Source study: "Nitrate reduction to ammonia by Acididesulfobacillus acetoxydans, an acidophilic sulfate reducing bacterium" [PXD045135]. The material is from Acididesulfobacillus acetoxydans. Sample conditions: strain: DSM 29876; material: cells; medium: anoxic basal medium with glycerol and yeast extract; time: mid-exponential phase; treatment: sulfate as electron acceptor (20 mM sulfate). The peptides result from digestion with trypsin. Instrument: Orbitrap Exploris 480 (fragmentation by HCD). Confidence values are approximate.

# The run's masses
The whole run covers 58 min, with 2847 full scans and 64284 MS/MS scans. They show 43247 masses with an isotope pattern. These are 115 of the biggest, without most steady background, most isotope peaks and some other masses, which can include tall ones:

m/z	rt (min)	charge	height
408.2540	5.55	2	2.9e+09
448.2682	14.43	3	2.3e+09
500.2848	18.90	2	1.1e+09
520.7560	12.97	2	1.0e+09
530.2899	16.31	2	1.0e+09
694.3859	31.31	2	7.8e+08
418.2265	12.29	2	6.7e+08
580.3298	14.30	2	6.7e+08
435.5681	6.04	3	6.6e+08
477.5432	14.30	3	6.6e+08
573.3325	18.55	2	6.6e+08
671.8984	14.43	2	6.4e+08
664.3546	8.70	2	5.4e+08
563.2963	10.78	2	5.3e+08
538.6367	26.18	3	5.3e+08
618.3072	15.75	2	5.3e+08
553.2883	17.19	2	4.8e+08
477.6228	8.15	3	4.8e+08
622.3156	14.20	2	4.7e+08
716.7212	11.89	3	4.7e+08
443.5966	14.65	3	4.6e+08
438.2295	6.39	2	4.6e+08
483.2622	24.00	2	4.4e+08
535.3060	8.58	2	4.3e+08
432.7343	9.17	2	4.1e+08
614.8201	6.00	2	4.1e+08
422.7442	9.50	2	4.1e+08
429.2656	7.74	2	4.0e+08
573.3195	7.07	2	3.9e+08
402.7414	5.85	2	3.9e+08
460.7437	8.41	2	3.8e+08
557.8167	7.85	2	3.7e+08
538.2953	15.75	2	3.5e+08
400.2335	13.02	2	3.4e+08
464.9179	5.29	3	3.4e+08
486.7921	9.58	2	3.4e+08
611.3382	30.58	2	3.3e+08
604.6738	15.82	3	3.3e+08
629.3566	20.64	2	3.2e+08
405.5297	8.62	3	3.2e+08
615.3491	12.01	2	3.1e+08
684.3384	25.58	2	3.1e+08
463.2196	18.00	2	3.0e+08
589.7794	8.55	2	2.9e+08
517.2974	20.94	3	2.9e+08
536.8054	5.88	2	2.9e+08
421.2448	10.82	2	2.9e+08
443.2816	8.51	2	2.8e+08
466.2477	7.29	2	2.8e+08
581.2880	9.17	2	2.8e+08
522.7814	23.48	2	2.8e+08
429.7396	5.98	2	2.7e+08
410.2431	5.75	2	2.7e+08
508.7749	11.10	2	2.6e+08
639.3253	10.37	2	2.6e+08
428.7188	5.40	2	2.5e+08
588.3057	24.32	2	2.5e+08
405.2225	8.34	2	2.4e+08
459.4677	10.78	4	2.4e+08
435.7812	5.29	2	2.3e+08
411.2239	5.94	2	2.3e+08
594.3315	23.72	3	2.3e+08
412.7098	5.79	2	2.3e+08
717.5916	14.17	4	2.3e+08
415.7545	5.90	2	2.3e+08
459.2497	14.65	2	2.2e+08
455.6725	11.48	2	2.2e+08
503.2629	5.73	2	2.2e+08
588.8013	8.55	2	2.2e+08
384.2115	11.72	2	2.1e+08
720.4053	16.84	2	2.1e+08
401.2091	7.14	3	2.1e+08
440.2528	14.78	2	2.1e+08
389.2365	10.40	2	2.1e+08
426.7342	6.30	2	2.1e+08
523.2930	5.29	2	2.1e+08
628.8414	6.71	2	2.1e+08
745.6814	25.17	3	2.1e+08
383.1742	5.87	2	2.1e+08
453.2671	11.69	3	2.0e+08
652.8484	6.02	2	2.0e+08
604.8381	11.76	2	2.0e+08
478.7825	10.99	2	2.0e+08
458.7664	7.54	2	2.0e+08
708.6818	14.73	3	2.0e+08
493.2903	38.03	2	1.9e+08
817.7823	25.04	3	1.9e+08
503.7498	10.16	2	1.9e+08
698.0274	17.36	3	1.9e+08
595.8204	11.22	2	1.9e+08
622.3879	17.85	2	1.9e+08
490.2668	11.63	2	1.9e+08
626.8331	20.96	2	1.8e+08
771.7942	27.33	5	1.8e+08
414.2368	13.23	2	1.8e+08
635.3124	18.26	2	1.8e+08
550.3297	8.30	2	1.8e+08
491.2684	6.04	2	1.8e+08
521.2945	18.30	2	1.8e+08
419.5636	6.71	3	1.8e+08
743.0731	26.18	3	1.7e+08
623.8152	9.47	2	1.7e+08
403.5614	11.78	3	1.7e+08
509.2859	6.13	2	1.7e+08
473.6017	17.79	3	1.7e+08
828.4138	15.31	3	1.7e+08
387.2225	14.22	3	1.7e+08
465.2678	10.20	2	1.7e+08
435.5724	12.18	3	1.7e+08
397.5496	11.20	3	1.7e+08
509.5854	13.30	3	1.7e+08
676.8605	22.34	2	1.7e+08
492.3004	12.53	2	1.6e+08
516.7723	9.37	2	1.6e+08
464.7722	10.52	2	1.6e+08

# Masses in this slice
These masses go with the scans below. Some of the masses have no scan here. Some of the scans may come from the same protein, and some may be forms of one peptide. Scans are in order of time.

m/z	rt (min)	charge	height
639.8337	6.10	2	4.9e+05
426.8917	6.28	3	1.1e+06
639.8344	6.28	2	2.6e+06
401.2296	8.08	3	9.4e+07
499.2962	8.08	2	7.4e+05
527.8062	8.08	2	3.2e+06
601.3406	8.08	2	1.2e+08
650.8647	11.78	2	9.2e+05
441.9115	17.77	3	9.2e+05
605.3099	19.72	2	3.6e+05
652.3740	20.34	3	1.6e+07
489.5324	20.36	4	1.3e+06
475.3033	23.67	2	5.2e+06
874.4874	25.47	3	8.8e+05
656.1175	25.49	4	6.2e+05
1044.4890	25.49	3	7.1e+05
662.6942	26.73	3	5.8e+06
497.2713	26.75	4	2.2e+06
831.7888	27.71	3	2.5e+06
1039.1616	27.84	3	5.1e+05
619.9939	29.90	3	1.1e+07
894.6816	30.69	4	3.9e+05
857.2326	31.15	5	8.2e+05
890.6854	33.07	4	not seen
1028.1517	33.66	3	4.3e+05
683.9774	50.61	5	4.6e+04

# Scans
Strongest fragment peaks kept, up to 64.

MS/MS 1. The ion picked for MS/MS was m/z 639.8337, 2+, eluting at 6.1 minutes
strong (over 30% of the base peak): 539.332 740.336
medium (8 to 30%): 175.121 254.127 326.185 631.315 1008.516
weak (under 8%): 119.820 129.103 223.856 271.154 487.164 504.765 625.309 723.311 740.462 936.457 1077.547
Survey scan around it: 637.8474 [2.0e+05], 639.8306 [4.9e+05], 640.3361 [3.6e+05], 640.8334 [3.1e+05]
ID: NRPQEDPVPAR
How sure: confident, 99%
From: AMP-dependent synthetase/ligase (DEACI_2642, A0A8S0W8Q8)
Explained peaks: {"539.332": "y5", "740.336": "b6", "1008.516": "y9", "631.315": "precursor-NH3++", "175.121": "y1", "326.185": "y3-NH3", "254.127": "b2-NH3", "936.457": "b8", "271.154": "b2", "504.765": "y9++", "723.311": "b6-NH3", "625.309": "b5"}

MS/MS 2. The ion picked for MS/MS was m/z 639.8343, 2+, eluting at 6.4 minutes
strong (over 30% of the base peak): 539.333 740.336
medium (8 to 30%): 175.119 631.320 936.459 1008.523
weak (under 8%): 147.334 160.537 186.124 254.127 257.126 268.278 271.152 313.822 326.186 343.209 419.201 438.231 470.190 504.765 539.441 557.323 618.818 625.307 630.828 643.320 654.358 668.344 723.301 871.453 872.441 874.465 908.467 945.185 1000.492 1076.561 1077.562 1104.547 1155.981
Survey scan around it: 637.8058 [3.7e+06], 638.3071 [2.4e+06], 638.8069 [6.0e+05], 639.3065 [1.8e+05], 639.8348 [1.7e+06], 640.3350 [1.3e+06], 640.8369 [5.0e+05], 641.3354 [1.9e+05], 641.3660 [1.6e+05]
Same precursor as scan 1 and at about the same time. Recurring here: that scan's b2, b5, b6, b8, y1, y5, y9 and y9++.
ID: NRPQEDPVPAR
How sure: confident, 99%
From: AMP-dependent synthetase/ligase (DEACI_2642, A0A8S0W8Q8)
Explained peaks: {"539.333": "y5", "740.336": "b6", "1008.523": "y9", "631.320": "precursor-NH3++", "936.459": "b8", "175.119": "y1", "326.186": "y3-NH3", "504.765": "y9++", "254.127": "b2-NH3", "271.152": "b2", "625.307": "b5", "1104.547": "b10", "470.190": "internal PQED", "908.467": "a8", "343.209": "y3", "419.201": "b7++", "654.358": "y6", "723.301": "b6-NH3", "630.828": "precursor-H2O++"}

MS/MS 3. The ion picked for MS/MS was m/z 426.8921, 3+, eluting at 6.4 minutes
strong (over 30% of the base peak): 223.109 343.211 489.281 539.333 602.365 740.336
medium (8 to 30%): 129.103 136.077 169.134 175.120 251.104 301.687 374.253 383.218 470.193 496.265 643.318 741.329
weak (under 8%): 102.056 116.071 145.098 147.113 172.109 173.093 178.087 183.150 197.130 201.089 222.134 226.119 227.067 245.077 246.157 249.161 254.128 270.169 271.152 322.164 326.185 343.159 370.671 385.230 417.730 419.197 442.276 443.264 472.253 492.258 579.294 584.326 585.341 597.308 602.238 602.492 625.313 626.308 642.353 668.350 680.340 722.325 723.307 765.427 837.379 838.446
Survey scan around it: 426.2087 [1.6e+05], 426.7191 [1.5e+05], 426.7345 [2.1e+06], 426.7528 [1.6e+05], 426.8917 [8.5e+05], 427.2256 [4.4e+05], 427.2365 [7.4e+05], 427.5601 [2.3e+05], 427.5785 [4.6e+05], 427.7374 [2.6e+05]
Same neutral mass as scan 2, in a different charge state and at about the same time. The peaks in common include scan 2's b2, b5, b6, b7++, y1, y3 and y5.
ID: NRPQEDPVPAR
How sure: confident, 99%
From: AMP-dependent synthetase/ligase (DEACI_2642, A0A8S0W8Q8)
Explained peaks: {"343.211": "y3", "539.333": "y5", "740.336": "b6", "175.120": "y1", "496.265": "b4", "470.193": "internal PQED", "271.152": "b2", "625.313": "b5", "254.128": "b2-NH3", "326.185": "y3-NH3", "246.157": "y2", "270.169": "y5++", "102.056": "immonium E", "370.671": "b6++", "723.307": "b6-NH3", "442.276": "y4", "419.197": "b7++", "172.109": "y3++", "722.325": "b6-H2O"}
Apparently also in the isolation window: SYIDKAR (2+, m/z 426.74): b2 251.104, y3 374.253, y4 489.281, y5 602.365, y6 765.427

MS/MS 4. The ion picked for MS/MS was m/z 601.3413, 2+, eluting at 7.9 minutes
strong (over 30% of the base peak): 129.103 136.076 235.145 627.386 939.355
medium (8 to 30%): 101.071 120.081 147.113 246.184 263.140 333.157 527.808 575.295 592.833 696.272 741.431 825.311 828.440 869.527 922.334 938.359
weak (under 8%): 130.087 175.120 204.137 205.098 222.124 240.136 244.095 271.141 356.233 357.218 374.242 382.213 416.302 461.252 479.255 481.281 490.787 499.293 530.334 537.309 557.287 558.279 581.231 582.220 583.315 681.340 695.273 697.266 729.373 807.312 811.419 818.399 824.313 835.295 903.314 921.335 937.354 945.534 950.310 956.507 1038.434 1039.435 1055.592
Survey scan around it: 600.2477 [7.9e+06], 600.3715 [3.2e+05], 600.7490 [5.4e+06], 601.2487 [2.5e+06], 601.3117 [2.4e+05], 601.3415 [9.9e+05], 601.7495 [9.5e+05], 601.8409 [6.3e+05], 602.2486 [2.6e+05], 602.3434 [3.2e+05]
ID: FGQKNPGVQVK
How sure: confident, 99%
From: Basic membrane protein (DEACI_0588, A0A8S0XX55)
Explained peaks: {"627.386": "y6", "129.103": "y1-H2O", "741.431": "y7", "101.071": "immonium Q", "147.113": "y1", "575.295": "b5", "592.833": "precursor-NH3++", "120.081": "immonium F", "869.527": "y8", "527.808": "y10++", "246.184": "y2", "333.157": "b3", "828.440": "b8", "130.087": "y1-NH3", "382.213": "internal PGVQ", "557.287": "b5-H2O", "461.252": "b4", "490.787": "y9-NH3++", "956.507": "b9", "374.242": "y3", "205.098": "b2", "481.281": "internal PGVQV", "357.218": "y3-NH3", "811.419": "b8-NH3", "530.334": "y5", "356.233": "y3-H2O", "729.373": "b7", "499.293": "y9++"}

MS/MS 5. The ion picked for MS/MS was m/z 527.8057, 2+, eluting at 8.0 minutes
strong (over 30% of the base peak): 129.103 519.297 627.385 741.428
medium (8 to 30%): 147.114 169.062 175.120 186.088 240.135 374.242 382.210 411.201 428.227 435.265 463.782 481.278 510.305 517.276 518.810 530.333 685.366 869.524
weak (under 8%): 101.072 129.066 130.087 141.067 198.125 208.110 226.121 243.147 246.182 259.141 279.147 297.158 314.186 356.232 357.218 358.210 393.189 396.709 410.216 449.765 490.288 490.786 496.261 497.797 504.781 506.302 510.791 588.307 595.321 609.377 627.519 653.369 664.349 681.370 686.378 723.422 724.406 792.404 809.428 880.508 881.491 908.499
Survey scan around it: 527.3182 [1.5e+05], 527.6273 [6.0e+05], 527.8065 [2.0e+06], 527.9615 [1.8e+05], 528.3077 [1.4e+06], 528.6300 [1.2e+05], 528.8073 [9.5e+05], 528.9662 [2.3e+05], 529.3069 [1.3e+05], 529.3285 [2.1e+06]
Compared with scan 4, the neutral mass is about 147.07 Da lighter. The two peak together, so the shorter may have broken off the longer in the ion source. Recurring here: that scan's y1, y2, y3, y5, y6, y7 and y8. Moved by the same mass: scan 4's b3 to 186.088 (b2 here), b4 to 314.186 (b3 here), b5 to 428.227 (b4 here), b8 to 681.370 (b7 here), b9 to 809.428 (b8 here).
ID: GQKNPGVQVK
How sure: confident, 99%
From: Basic membrane protein (DEACI_0588, A0A8S0XX55)
Explained peaks: {"627.385": "y6", "129.103": "y1-H2O", "741.428": "y7", "519.297": "precursor-NH3++", "428.227": "b4", "869.524": "y8", "435.265": "y8++", "186.088": "b2", "169.062": "b2-NH3", "481.278": "internal PGVQV", "147.114": "y1", "382.210": "internal PGVQ", "374.242": "y3", "411.201": "b4-NH3", "530.333": "y5", "246.182": "y2", "490.786": "y9-NH3++", "314.186": "b3", "724.406": "y7-NH3", "130.087": "y1-NH3", "809.428": "b8", "357.218": "y3-NH3", "297.158": "b3-NH3", "356.232": "y3-H2O", "880.508": "a9", "243.147": "internal KN", "101.072": "immonium Q", "681.370": "b7", "908.499": "b9", "410.216": "b4-H2O", "396.709": "b8-NH3++", "664.349": "b7-NH3", "792.404": "b8-NH3"}

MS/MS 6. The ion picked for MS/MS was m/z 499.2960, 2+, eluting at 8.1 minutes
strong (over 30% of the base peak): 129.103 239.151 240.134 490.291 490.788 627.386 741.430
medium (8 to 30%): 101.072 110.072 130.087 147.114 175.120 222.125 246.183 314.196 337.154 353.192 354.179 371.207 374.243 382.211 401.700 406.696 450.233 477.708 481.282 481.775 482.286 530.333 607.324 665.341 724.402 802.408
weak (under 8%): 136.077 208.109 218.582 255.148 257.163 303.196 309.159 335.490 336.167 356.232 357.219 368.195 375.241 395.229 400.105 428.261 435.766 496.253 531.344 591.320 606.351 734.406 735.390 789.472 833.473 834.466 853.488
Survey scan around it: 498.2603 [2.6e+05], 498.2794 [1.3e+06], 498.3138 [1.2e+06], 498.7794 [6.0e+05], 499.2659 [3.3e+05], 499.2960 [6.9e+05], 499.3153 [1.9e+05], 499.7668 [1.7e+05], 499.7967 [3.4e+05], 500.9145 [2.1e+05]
Against scan 5, the neutral mass is about 57.02 Da lighter. The two peak together, so the shorter may have broken off the longer in the ion source. The peaks in common include scan 5's y1, y2, y3, y5, y6 and y7. Moved by the same mass: that scan's b3 to 257.163 (b2 here), b4 to 371.207 (b3 here).
ID: QKNPGVQVK
How sure: confident, 99%
From: Basic membrane protein (DEACI_0588, A0A8S0XX55)
Explained peaks: {"627.386": "y6", "490.788": "precursor-NH3++", "129.103": "y1-H2O", "490.291": "precursor-H2O++", "741.430": "y7", "239.151": "b2-H2O", "240.134": "b2-NH3", "354.179": "b3-NH3", "147.114": "y1", "382.211": "internal PGVQ", "530.333": "y5", "374.243": "y3", "481.282": "internal PGVQV", "371.207": "b3", "130.087": "y1-NH3", "246.183": "y2", "101.072": "a1", "314.196": "y6++", "724.402": "y7-NH3", "607.324": "b6-NH3", "353.192": "b3-H2O", "734.406": "b7-H2O", "356.232": "y3-H2O", "735.390": "b7-NH3", "357.219": "y3-NH3", "833.473": "b8-H2O", "368.195": "b7-NH3++", "257.163": "b2"}

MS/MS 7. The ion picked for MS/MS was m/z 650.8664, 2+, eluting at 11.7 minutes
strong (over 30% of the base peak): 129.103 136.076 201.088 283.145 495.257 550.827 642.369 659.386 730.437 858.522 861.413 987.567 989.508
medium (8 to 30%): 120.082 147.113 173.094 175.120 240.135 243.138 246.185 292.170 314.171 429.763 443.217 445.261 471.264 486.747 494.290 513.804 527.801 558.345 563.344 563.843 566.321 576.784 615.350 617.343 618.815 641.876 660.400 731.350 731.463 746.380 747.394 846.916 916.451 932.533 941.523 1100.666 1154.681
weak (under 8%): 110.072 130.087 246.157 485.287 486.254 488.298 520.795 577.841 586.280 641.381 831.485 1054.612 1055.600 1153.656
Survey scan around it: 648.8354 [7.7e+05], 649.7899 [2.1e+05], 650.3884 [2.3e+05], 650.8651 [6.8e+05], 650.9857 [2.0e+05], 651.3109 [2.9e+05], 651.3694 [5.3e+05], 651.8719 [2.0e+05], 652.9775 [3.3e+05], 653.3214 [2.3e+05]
ID: AELEKATLQAAR
How sure: confident, 99%
From: Formiminotransferase-cyclodeaminase protein (DEACI_0866, A0A8S0WLW6)
Explained peaks: {"730.437": "y7", "858.522": "y8", "659.386": "y6", "201.088": "b2", "550.827": "y10++", "987.567": "y9", "642.369": "y6-NH3", "175.120": "y1", "314.171": "b3", "429.763": "y8++", "494.290": "y9++", "1100.666": "y10", "445.261": "y4", "173.094": "a2", "558.345": "y5", "443.217": "b4", "615.350": "y11++", "641.381": "y6-H2O", "485.287": "y9-H2O++", "246.157": "y2"}

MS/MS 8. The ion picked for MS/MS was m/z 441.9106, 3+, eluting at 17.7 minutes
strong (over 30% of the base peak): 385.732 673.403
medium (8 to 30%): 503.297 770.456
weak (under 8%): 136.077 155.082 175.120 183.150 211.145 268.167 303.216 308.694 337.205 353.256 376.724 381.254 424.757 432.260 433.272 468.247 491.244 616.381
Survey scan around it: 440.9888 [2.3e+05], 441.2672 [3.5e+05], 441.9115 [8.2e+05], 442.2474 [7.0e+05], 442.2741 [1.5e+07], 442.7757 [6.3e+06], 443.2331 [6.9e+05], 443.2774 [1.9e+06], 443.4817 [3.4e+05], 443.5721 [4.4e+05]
ID: none found

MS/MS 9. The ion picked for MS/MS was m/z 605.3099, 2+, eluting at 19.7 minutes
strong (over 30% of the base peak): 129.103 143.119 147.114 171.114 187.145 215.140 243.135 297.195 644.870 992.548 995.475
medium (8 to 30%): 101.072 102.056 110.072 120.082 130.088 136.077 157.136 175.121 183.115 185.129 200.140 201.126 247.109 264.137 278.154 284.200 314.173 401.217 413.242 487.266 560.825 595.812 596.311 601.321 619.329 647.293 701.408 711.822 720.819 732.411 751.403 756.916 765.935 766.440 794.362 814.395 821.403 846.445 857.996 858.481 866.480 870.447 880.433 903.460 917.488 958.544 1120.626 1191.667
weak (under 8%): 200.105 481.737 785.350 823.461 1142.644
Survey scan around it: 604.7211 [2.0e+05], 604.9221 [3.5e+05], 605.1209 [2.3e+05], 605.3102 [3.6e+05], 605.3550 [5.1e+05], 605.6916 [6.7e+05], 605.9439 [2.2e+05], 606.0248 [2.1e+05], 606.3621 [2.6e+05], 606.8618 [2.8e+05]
ID: TIDEAEGYLAK
How sure: probable, 90%
From: Germination protein, Ger(X)C (DEACI_4155, A0A8S0WIG7)
Explained peaks: {"129.103": "y1-H2O", "187.145": "a2", "995.475": "y9", "215.140": "b2", "147.114": "y1", "136.077": "immonium Y", "201.126": "y2-NH3", "200.140": "y2-H2O", "751.403": "y7", "130.088": "y1-NH3", "102.056": "immonium E"}

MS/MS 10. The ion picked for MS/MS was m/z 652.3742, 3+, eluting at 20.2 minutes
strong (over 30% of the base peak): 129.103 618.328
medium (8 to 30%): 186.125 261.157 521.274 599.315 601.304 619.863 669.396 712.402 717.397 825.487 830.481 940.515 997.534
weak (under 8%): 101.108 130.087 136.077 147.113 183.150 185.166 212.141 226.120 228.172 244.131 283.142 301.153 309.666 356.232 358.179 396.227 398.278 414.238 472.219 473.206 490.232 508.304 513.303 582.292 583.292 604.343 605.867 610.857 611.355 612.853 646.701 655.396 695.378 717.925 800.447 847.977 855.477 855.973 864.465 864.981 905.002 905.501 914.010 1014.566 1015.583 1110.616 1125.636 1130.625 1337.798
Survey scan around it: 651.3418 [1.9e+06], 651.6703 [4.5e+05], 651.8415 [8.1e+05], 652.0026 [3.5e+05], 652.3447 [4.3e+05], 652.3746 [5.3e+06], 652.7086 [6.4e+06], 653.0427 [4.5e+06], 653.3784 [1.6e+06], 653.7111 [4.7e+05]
ID: KVQQDIIDGKIVPPYNK
How sure: confident, 99%
From: Basic membrane protein (DEACI_0588, A0A8S0XX55)
Explained peaks: {"618.328": "y5", "129.103": "y1-H2O", "717.397": "y6", "940.515": "b8", "619.863": "b11++", "712.402": "b6", "825.487": "b7", "186.125": "internal GK", "669.396": "b12++", "830.481": "y7", "261.157": "y2", "521.274": "y4", "599.315": "b5", "997.534": "b9", "601.304": "y5-NH3", "147.113": "y1", "847.977": "b15++", "611.355": "b11-H2O++ isotope", "508.304": "y9++", "1130.625": "y10", "1125.636": "b10", "855.973": "y15-H2O++ isotope", "646.701": "precursor-NH3+++", "472.219": "internal PPYN", "610.857": "b11-H2O++", "301.153": "y5-NH3++", "855.477": "y15-H2O++", "358.179": "internal PPY", "309.666": "y5++", "914.010": "y16++", "244.131": "y2-NH3", "695.378": "b6-NH3", "398.278": "internal GKIV", "130.087": "y1-NH3", "905.501": "y16-NH3++", "101.108": "a1", "800.447": "y14++", "717.925": "b13++", "356.232": "b3", "414.238": "internal IDGK", "582.292": "b5-NH3", "228.172": "b2", "136.077": "immonium Y", "905.002": "b16++"}

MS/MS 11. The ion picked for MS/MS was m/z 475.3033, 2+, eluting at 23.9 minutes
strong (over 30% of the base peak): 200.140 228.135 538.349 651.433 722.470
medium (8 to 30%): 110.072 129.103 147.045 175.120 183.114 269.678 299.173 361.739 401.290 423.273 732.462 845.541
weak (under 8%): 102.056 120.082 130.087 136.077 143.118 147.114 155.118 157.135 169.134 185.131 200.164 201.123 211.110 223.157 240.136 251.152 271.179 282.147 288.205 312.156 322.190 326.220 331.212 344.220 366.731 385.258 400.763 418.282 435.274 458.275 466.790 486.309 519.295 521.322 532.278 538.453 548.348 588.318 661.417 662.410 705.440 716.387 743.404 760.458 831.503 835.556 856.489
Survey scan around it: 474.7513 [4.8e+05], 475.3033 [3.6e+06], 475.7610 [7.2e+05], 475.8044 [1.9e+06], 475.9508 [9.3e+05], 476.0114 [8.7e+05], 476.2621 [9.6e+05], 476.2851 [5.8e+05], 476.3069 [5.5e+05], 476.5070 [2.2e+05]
ID: NLALHLLR
How sure: confident, 99%
From: CRISPR-associated protein Cas5, N-terminal (DEACI_0125, A0A8S0Y4B0)
Explained peaks: {"722.470": "y6", "200.140": "a2", "651.433": "y5", "538.349": "y4", "228.135": "b2", "299.173": "b3", "361.739": "y6++", "269.678": "y4++", "401.290": "y3", "175.120": "y1", "110.072": "immonium H", "288.205": "y2", "418.282": "y7++", "326.220": "y5++", "251.152": "internal LH", "466.790": "precursor-NH3++", "521.322": "y4-NH3", "835.556": "y7", "435.274": "internal LALH", "322.190": "internal ALH", "705.440": "y6-NH3", "282.147": "b3-NH3", "157.135": "internal LA-CO", "211.110": "b2-NH3", "271.179": "a3", "185.131": "internal LA", "223.157": "internal LH-CO"}
Apparently also in the isolation window: TGIHVNYMKLQETPLR (4+, m/z 475.76): y3 385.258, y4 486.309, y6 743.404, y7 856.489

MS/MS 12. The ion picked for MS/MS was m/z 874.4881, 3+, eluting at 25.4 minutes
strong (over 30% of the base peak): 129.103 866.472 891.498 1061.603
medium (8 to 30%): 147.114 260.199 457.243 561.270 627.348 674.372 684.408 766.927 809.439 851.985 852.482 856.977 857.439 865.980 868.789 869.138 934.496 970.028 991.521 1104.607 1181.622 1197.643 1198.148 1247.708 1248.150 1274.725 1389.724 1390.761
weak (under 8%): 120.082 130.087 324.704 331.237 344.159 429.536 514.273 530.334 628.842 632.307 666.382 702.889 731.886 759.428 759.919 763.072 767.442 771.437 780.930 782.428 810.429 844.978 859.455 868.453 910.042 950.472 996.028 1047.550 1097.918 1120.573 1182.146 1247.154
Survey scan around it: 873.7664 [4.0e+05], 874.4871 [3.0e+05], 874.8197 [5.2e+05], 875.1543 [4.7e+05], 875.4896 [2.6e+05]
ID: KVGGQTISYGLKDGGVGIPYTAQAIK
How sure: confident, 99%
From: Basic membrane protein (DEACI_0588, A0A8S0XX55)
Explained peaks: {"891.498": "y8", "129.103": "y1-H2O", "1061.603": "y10", "1198.148": "y24++ isotope", "865.980": "b18++", "1104.607": "b11", "684.408": "b7", "1197.643": "y24++", "1389.724": "y14", "1274.725": "y13", "674.372": "b13++", "991.521": "b10", "147.114": "y1", "856.977": "b18-H2O++", "1181.622": "b24++", "561.270": "internal PYTAQ", "260.199": "y2", "934.496": "b9", "809.439": "b17++", "632.307": "internal PYTAQA", "702.889": "b14++", "771.437": "b8", "530.334": "y5", "331.237": "y3", "1247.154": "y25++", "780.930": "b16++", "130.087": "y1-NH3", "759.428": "y15++", "344.159": "internal GGQT", "666.382": "b7-H2O", "996.028": "b20++", "628.842": "y13-H2O++"}

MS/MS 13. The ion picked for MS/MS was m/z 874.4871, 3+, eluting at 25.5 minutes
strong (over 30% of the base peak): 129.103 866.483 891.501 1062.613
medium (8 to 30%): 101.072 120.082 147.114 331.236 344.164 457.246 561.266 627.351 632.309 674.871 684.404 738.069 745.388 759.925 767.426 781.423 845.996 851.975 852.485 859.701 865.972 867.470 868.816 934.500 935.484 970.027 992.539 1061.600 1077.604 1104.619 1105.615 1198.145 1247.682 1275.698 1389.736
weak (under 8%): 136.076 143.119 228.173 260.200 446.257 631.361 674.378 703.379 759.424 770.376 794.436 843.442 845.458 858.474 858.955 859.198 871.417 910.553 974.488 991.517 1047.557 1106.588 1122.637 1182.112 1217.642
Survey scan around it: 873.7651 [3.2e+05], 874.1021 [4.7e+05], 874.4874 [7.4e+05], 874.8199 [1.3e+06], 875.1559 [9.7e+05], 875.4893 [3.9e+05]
Same precursor as scan 12 and at about the same time. The peaks in common include scan 12's b18++, y1, y2, y3, y8, y10, y14 and y15++.
ID: KVGGQTISYGLKDGGVGIPYTAQAIK
How sure: confident, 99%
From: Basic membrane protein (DEACI_0588, A0A8S0XX55)
Explained peaks: {"891.501": "y8", "129.103": "y1-H2O", "865.972": "b18++", "1061.600": "y10", "1105.615": "b11 isotope", "684.404": "b7", "1104.619": "b11", "868.816": "precursor-NH3+++", "1389.736": "y14", "934.500": "b9", "632.309": "internal PYTAQA", "147.114": "y1", "101.072": "immonium Q", "331.236": "y3", "561.266": "internal PYTAQ", "991.517": "b10", "446.257": "y8++", "136.076": "immonium Y", "674.378": "b13++", "974.488": "b10-NH3", "759.424": "y15++", "794.436": "y7", "260.200": "y2", "228.173": "b2"}

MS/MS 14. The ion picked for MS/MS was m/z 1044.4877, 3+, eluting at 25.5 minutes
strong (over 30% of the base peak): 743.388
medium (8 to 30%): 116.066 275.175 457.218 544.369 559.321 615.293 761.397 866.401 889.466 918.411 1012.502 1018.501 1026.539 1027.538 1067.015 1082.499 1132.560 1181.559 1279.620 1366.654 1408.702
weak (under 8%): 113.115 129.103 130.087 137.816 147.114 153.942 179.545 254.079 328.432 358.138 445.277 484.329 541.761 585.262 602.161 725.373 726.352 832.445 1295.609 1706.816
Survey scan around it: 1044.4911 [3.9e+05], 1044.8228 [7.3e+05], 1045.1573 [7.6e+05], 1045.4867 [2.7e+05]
ID: ATFKDGM[Oxidation]VTDVGGINDQSFNEGAW[Oxidation]NGLQK
How sure: probable, 90%
From: Basic membrane protein (DEACI_0588, A0A8S0XX55)
Explained peaks: {"889.466": "y8", "1132.560": "y10", "1366.654": "y12", "1018.501": "y9", "1279.620": "y11", "1082.499": "b10", "866.401": "b8", "1181.559": "b11", "761.397": "y6", "275.175": "y2", "1408.702": "b14", "559.321": "y5", "918.411": "b18-NH3++", "1295.609": "b13", "832.445": "y7", "445.277": "y4", "129.103": "y1-H2O", "541.761": "b10++", "358.138": "internal NDQ", "147.114": "y1", "130.087": "y1-NH3"}

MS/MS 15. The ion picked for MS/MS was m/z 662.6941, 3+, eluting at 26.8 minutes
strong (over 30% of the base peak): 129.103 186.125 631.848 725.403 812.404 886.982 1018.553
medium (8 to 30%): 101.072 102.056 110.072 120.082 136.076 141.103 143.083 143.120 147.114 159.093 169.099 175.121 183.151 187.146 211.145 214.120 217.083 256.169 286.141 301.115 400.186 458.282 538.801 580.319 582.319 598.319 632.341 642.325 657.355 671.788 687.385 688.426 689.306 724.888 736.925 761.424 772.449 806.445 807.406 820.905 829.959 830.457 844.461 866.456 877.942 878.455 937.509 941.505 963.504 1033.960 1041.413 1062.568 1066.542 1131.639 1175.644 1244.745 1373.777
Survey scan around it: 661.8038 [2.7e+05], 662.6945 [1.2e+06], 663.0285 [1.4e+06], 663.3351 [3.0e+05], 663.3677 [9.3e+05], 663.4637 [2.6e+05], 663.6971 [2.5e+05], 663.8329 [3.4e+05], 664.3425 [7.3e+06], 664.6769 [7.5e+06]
ID: NVNDAVELISQDVKEGKK
How sure: confident, 99%
From: Basic membrane protein (DEACI_0588, A0A8S0XX55)
Explained peaks: {"186.125": "a2", "129.103": "y1-H2O", "886.982": "y16++", "1018.553": "y9", "301.115": "internal NDA", "214.120": "b2", "1131.639": "y10", "687.385": "y12++", "1244.745": "y11", "102.056": "immonium E", "736.925": "y13++", "400.186": "internal VNDA", "1373.777": "y12", "147.114": "y1", "688.426": "y6", "772.449": "y14++", "101.072": "immonium Q", "878.455": "y16-NH3++", "829.959": "y15++", "286.141": "internal DAV"}
Apparently also in the isolation window: AALAAGADGLIVEVHPQPEK (3+, m/z 662.70): b2 143.083, b3 256.169, y8 963.504, y9 1062.568, y10 1175.644

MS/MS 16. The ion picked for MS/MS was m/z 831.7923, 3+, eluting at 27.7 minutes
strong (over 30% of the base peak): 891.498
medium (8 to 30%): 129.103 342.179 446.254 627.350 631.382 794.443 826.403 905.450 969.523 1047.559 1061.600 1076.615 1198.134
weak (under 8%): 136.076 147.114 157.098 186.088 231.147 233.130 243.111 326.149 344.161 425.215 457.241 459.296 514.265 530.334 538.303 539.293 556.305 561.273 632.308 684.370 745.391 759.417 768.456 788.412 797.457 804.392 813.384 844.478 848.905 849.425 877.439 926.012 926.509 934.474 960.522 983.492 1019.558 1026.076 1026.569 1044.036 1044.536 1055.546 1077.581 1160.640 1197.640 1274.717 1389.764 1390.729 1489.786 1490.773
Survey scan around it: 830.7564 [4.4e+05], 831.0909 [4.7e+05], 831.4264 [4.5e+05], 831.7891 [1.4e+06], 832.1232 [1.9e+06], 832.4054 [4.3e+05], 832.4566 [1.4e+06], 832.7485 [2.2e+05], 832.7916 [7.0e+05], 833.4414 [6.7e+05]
Compared with scan 13, this peptide measures about 128.08 Da lighter. Shared peaks include that scan's y1, y7, y8, y8++, y10 and y15++.
ID: VGGQTISYGLKDGGVGIPYTAQAIK
How sure: confident, 99%
From: Basic membrane protein (DEACI_0588, A0A8S0XX55)
Explained peaks: {"891.498": "y8", "446.254": "y8++", "129.103": "a2", "1061.600": "y10", "969.523": "y19++", "631.382": "y6", "794.443": "y7", "342.179": "b4", "1198.134": "y24++ isotope", "745.391": "b16++", "157.098": "b2", "136.076": "immonium Y", "1026.569": "y20++ isotope", "960.522": "y19-H2O++", "425.215": "b5-H2O", "561.273": "internal PYTAQ", "538.303": "b6-H2O", "926.509": "y18++ isotope", "632.308": "internal PYTAQA", "926.012": "y18++", "1489.786": "b16", "1026.076": "y20++", "759.417": "y15++", "186.088": "internal GQ", "530.334": "y5", "147.114": "y1", "344.161": "internal GGQT", "844.478": "y17++", "243.111": "internal GGQ", "1197.640": "y24++", "1274.717": "y13", "459.296": "y4"}

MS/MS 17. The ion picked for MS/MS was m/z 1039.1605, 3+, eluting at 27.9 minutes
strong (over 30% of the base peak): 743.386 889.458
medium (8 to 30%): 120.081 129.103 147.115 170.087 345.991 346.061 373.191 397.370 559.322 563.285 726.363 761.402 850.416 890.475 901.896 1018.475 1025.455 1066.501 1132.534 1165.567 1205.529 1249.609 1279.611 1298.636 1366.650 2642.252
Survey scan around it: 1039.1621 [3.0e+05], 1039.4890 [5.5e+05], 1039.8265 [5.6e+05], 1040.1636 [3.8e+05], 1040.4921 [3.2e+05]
ID: ATFKDGMVTDVGGINDQSFNEGAW[Oxidation]NGLQK
How sure: possible, 40%
From: Basic membrane protein (DEACI_0588, A0A8S0XX55), if the peptide is right
Explained peaks: {"889.458": "y8", "1279.611": "b13", "1132.534": "y10", "850.416": "b8", "1366.650": "y12", "129.103": "y1-H2O", "1066.501": "b10", "147.115": "y1", "1165.567": "b11", "761.402": "y6", "559.322": "y5", "563.285": "b5", "120.081": "immonium F"}

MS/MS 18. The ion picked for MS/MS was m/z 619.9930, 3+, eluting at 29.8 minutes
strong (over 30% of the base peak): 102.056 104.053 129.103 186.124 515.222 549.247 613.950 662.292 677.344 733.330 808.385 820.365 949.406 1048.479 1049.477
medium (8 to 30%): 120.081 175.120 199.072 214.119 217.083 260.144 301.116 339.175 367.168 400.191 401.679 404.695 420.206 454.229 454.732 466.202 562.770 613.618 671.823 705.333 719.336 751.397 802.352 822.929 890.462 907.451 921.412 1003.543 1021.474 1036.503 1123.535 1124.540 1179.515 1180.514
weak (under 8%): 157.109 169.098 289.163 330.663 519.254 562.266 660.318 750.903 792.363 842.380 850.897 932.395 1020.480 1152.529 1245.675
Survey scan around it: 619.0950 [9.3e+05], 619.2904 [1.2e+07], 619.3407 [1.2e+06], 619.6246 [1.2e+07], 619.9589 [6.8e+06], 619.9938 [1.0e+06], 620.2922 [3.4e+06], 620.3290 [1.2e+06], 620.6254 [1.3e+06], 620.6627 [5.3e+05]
Against scan 15, this peptide measures about 128.10 Da lighter. Shared peaks include that scan's b2. Shifted by that mass, divided by the ion's charge: that scan's y9 to 890.462 (y8 here), y10 to 1003.543 (y9 here), y12 to 1245.675 (y11 here), y16++ to 822.929 (y15++ here).
ID: NVNDAVELISQDVKEGK
How sure: probable, 90%
From: Basic membrane protein (DEACI_0588, A0A8S0XX55)
Explained peaks: {"129.103": "y1-H2O", "102.056": "immonium E", "186.124": "a2", "890.462": "y8", "822.929": "y15++", "214.119": "b2", "1003.543": "y9", "1245.675": "y11"}
Apparently also in the isolation window: RQDDFASEVMKEMNR (3+, m/z 619.29): y1 175.120, y2 289.163, y3 420.206, b4 515.222, y4 549.247, b5 662.292, y5 677.344, b6 733.330, y6 808.385, b7 820.365, y7 907.451, b8 949.406, b9 1048.479, b10 1179.515

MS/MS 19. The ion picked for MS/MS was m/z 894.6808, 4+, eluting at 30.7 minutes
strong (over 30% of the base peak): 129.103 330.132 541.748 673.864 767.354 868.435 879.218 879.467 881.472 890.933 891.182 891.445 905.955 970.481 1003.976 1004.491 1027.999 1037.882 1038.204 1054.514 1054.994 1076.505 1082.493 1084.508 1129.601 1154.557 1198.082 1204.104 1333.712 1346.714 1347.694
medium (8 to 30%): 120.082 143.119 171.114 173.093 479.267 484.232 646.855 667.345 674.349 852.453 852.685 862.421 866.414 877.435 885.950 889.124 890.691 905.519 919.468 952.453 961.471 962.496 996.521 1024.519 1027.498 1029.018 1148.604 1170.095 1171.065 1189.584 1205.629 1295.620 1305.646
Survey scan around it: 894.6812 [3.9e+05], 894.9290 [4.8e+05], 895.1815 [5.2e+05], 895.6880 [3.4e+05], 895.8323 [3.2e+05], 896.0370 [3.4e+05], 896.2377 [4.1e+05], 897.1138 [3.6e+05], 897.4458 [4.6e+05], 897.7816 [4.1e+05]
Relative to scan 14, the neutral mass is about 444.25 Da heavier. The peaks in common include that scan's b8, b10, b10++ and b13. Moved by the same mass: scan 14's y6 to 1205.629 (y10 here), y8 to 1333.712 (y12 here).
ID: ATFKDGM[Oxidation]VTDVGGINDQSFNEGAWNGLQKFGQK
How sure: probable, 90%
From: Basic membrane protein (DEACI_0588, A0A8S0XX55)
Explained peaks: {"1084.508": "y19++", "1198.082": "y22++", "129.103": "y1-H2O", "905.955": "y16++", "1082.493": "b10", "541.748": "b10++", "1027.999": "y18++ isotope", "767.354": "b7", "1333.712": "y12", "173.093": "b2", "484.232": "b9++", "905.519": "y8", "961.471": "y17-NH3++", "1295.620": "b13", "479.267": "y4", "866.414": "b8", "1189.584": "y22-NH3++", "667.345": "y12++", "120.082": "immonium F", "1027.498": "y18++", "1205.629": "y10", "862.421": "y15++"}

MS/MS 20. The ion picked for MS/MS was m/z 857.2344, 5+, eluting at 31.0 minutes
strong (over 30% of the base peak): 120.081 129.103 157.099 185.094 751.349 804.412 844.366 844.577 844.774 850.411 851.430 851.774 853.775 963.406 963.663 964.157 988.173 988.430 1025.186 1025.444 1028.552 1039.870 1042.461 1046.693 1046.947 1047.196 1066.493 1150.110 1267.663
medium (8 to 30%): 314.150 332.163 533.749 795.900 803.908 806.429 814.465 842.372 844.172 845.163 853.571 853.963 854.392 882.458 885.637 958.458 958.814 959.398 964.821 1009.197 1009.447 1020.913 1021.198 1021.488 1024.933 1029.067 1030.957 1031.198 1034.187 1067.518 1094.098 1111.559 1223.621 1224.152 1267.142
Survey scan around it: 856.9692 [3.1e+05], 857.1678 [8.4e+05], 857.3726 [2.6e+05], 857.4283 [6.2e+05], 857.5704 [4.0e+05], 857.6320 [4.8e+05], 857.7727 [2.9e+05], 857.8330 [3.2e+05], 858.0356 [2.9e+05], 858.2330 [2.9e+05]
ID: ATFKDGMVTDVGGINDQSFNEGAWNGLQKFGQKNPGVQVK
How sure: probable, 90%
From: Basic membrane protein (DEACI_0588, A0A8S0XX55)
Explained peaks: {"964.157": "y26+++", "1039.870": "y29+++", "129.103": "y1-H2O", "1066.493": "b10", "1028.552": "y19++", "751.349": "b7", "1150.110": "y21++", "850.411": "b8", "120.081": "immonium F", "1223.621": "y22++", "533.749": "b10++", "1267.142": "y23++", "814.465": "y15++"}

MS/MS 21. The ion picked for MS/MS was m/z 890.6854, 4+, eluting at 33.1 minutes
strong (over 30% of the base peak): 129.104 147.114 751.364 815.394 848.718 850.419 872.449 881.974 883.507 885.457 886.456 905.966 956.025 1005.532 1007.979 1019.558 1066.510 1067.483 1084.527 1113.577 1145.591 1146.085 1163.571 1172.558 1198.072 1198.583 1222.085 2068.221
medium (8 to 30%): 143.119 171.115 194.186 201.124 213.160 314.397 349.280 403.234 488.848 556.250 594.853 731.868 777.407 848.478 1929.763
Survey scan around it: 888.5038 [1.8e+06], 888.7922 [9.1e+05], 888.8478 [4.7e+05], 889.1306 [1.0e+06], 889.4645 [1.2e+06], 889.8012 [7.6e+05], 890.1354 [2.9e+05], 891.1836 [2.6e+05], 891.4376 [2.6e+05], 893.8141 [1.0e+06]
Relative to scan 19, this peptide measures about 15.98 Da lighter. The peaks in common include that scan's y19++ and y22++. Moved by the same mass: scan 19's b8 to 850.419.
ID: ATFKDGMVTDVGGINDQSFNEGAWNGLQKFGQK
How sure: possible, 60%
From: Basic membrane protein (DEACI_0588, A0A8S0XX55), if the peptide is right
Explained peaks: {"1084.527": "y19++", "1198.583": "y22++ isotope", "850.419": "b8", "129.104": "y1-H2O", "1198.072": "y22++", "147.114": "y1", "1163.571": "y32+++", "1019.558": "y9", "731.868": "y13++"}

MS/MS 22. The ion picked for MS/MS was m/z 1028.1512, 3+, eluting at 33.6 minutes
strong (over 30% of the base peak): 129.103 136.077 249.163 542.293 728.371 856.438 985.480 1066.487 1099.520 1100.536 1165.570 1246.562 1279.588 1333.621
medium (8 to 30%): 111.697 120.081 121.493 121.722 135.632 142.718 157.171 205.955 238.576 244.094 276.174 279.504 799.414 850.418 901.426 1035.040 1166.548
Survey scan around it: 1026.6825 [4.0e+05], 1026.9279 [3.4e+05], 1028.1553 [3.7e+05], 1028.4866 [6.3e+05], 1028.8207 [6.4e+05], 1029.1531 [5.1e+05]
ID: ATFKDGMVTDVGGINDQSFNEGAWN[Ammonia-loss]GLQK
How sure: unlikely, 25%
Alternatives: ATFKDGMVTDVGGINDQSFNEGAWNGLQ[Ammonia-loss]K [unlikely, 15%]
From: Basic membrane protein (DEACI_0588, A0A8S0XX55), if the peptide is right
Explained peaks (best match): {"856.438": "y8", "728.371": "y6", "1099.520": "y10", "1333.621": "y12", "985.480": "y9", "542.293": "y5", "1066.487": "b10", "1165.570": "b11", "1279.588": "b13", "129.103": "y1-H2O", "799.414": "y7", "850.418": "b8", "1166.548": "y22++", "276.174": "internal FK", "244.094": "internal DQ", "120.081": "immonium F"}

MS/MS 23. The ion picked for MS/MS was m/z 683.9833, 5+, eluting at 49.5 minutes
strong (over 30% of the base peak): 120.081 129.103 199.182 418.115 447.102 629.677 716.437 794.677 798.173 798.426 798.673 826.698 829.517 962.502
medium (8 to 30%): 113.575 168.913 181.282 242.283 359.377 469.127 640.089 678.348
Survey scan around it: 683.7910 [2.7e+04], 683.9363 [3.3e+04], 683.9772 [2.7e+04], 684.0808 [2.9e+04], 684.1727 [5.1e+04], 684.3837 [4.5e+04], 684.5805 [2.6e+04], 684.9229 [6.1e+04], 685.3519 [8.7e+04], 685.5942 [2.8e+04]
ID: no confident match

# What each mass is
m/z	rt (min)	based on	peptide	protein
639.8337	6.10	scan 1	NRPQEDPVPAR	AMP-dependent synthetase/ligase (A0A8S0W8Q8)
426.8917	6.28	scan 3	NRPQEDPVPAR	AMP-dependent synthetase/ligase (A0A8S0W8Q8)
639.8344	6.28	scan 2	NRPQEDPVPAR	AMP-dependent synthetase/ligase (A0A8S0W8Q8)
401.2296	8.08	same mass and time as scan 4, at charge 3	FGQKNPGVQVK	Basic membrane protein (A0A8S0XX55)
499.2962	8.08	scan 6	QKNPGVQVK	Basic membrane protein (A0A8S0XX55)
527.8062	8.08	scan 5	GQKNPGVQVK	Basic membrane protein (A0A8S0XX55)
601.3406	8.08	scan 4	FGQKNPGVQVK	Basic membrane protein (A0A8S0XX55)
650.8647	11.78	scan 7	AELEKATLQAAR	Formiminotransferase-cyclodeaminase protein (A0A8S0WLW6)
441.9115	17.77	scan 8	not assigned	-
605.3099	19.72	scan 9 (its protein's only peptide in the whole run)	TIDEAEGYLAK	Germination protein, Ger(X)C (A0A8S0WIG7) (rests on one peptide)
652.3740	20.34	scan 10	KVQQDIIDGKIVPPYNK	Basic membrane protein (A0A8S0XX55)
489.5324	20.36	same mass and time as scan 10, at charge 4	KVQQDIIDGKIVPPYNK	Basic membrane protein (A0A8S0XX55)
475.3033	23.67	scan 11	NLALHLLR	CRISPR-associated protein Cas5, N-terminal (A0A8S0Y4B0)
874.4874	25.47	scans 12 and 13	KVGGQTISYGLKDGGVGIPYTAQAIK	Basic membrane protein (A0A8S0XX55)
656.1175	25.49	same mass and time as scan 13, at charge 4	KVGGQTISYGLKDGGVGIPYTAQAIK	Basic membrane protein (A0A8S0XX55)
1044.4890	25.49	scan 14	ATFKDGM[Oxidation]VTDVGGINDQSFNEGAW[Oxidation]NGLQK	Basic membrane protein (A0A8S0XX55)
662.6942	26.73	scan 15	NVNDAVELISQDVKEGKK	Basic membrane protein (A0A8S0XX55)
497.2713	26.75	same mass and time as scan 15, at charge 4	NVNDAVELISQDVKEGKK	Basic membrane protein (A0A8S0XX55)
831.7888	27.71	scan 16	VGGQTISYGLKDGGVGIPYTAQAIK	Basic membrane protein (A0A8S0XX55)
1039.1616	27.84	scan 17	ATFKDGMVTDVGGINDQSFNEGAW[Oxidation]NGLQK (only a guess)	Basic membrane protein (A0A8S0XX55), if the peptide is right
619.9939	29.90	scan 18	NVNDAVELISQDVKEGK	Basic membrane protein (A0A8S0XX55)
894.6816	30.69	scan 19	ATFKDGM[Oxidation]VTDVGGINDQSFNEGAWNGLQKFGQK	Basic membrane protein (A0A8S0XX55)
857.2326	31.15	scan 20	ATFKDGMVTDVGGINDQSFNEGAWNGLQKFGQKNPGVQVK	Basic membrane protein (A0A8S0XX55)
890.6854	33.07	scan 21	ATFKDGMVTDVGGINDQSFNEGAWNGLQKFGQK (uncertain)	Basic membrane protein (A0A8S0XX55), if the peptide is right
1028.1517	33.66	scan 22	ATFKDGMVTDVGGINDQSFNEGAWN[Ammonia-loss]GLQK (only a guess)	Basic membrane protein (A0A8S0XX55), if the peptide is right
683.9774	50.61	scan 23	not assigned	-

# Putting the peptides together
- Scans 4, 5, 6, 10, 12, 13, 14, 15, 16, 18, 19 and 20: 11 peptides of Basic membrane protein (DEACI_0588, A0A8S0XX55). These scans cover residues 38-77, 274-316 and 328-344 of its 355 residues. Scans 17, 21 and 22 may belong here too.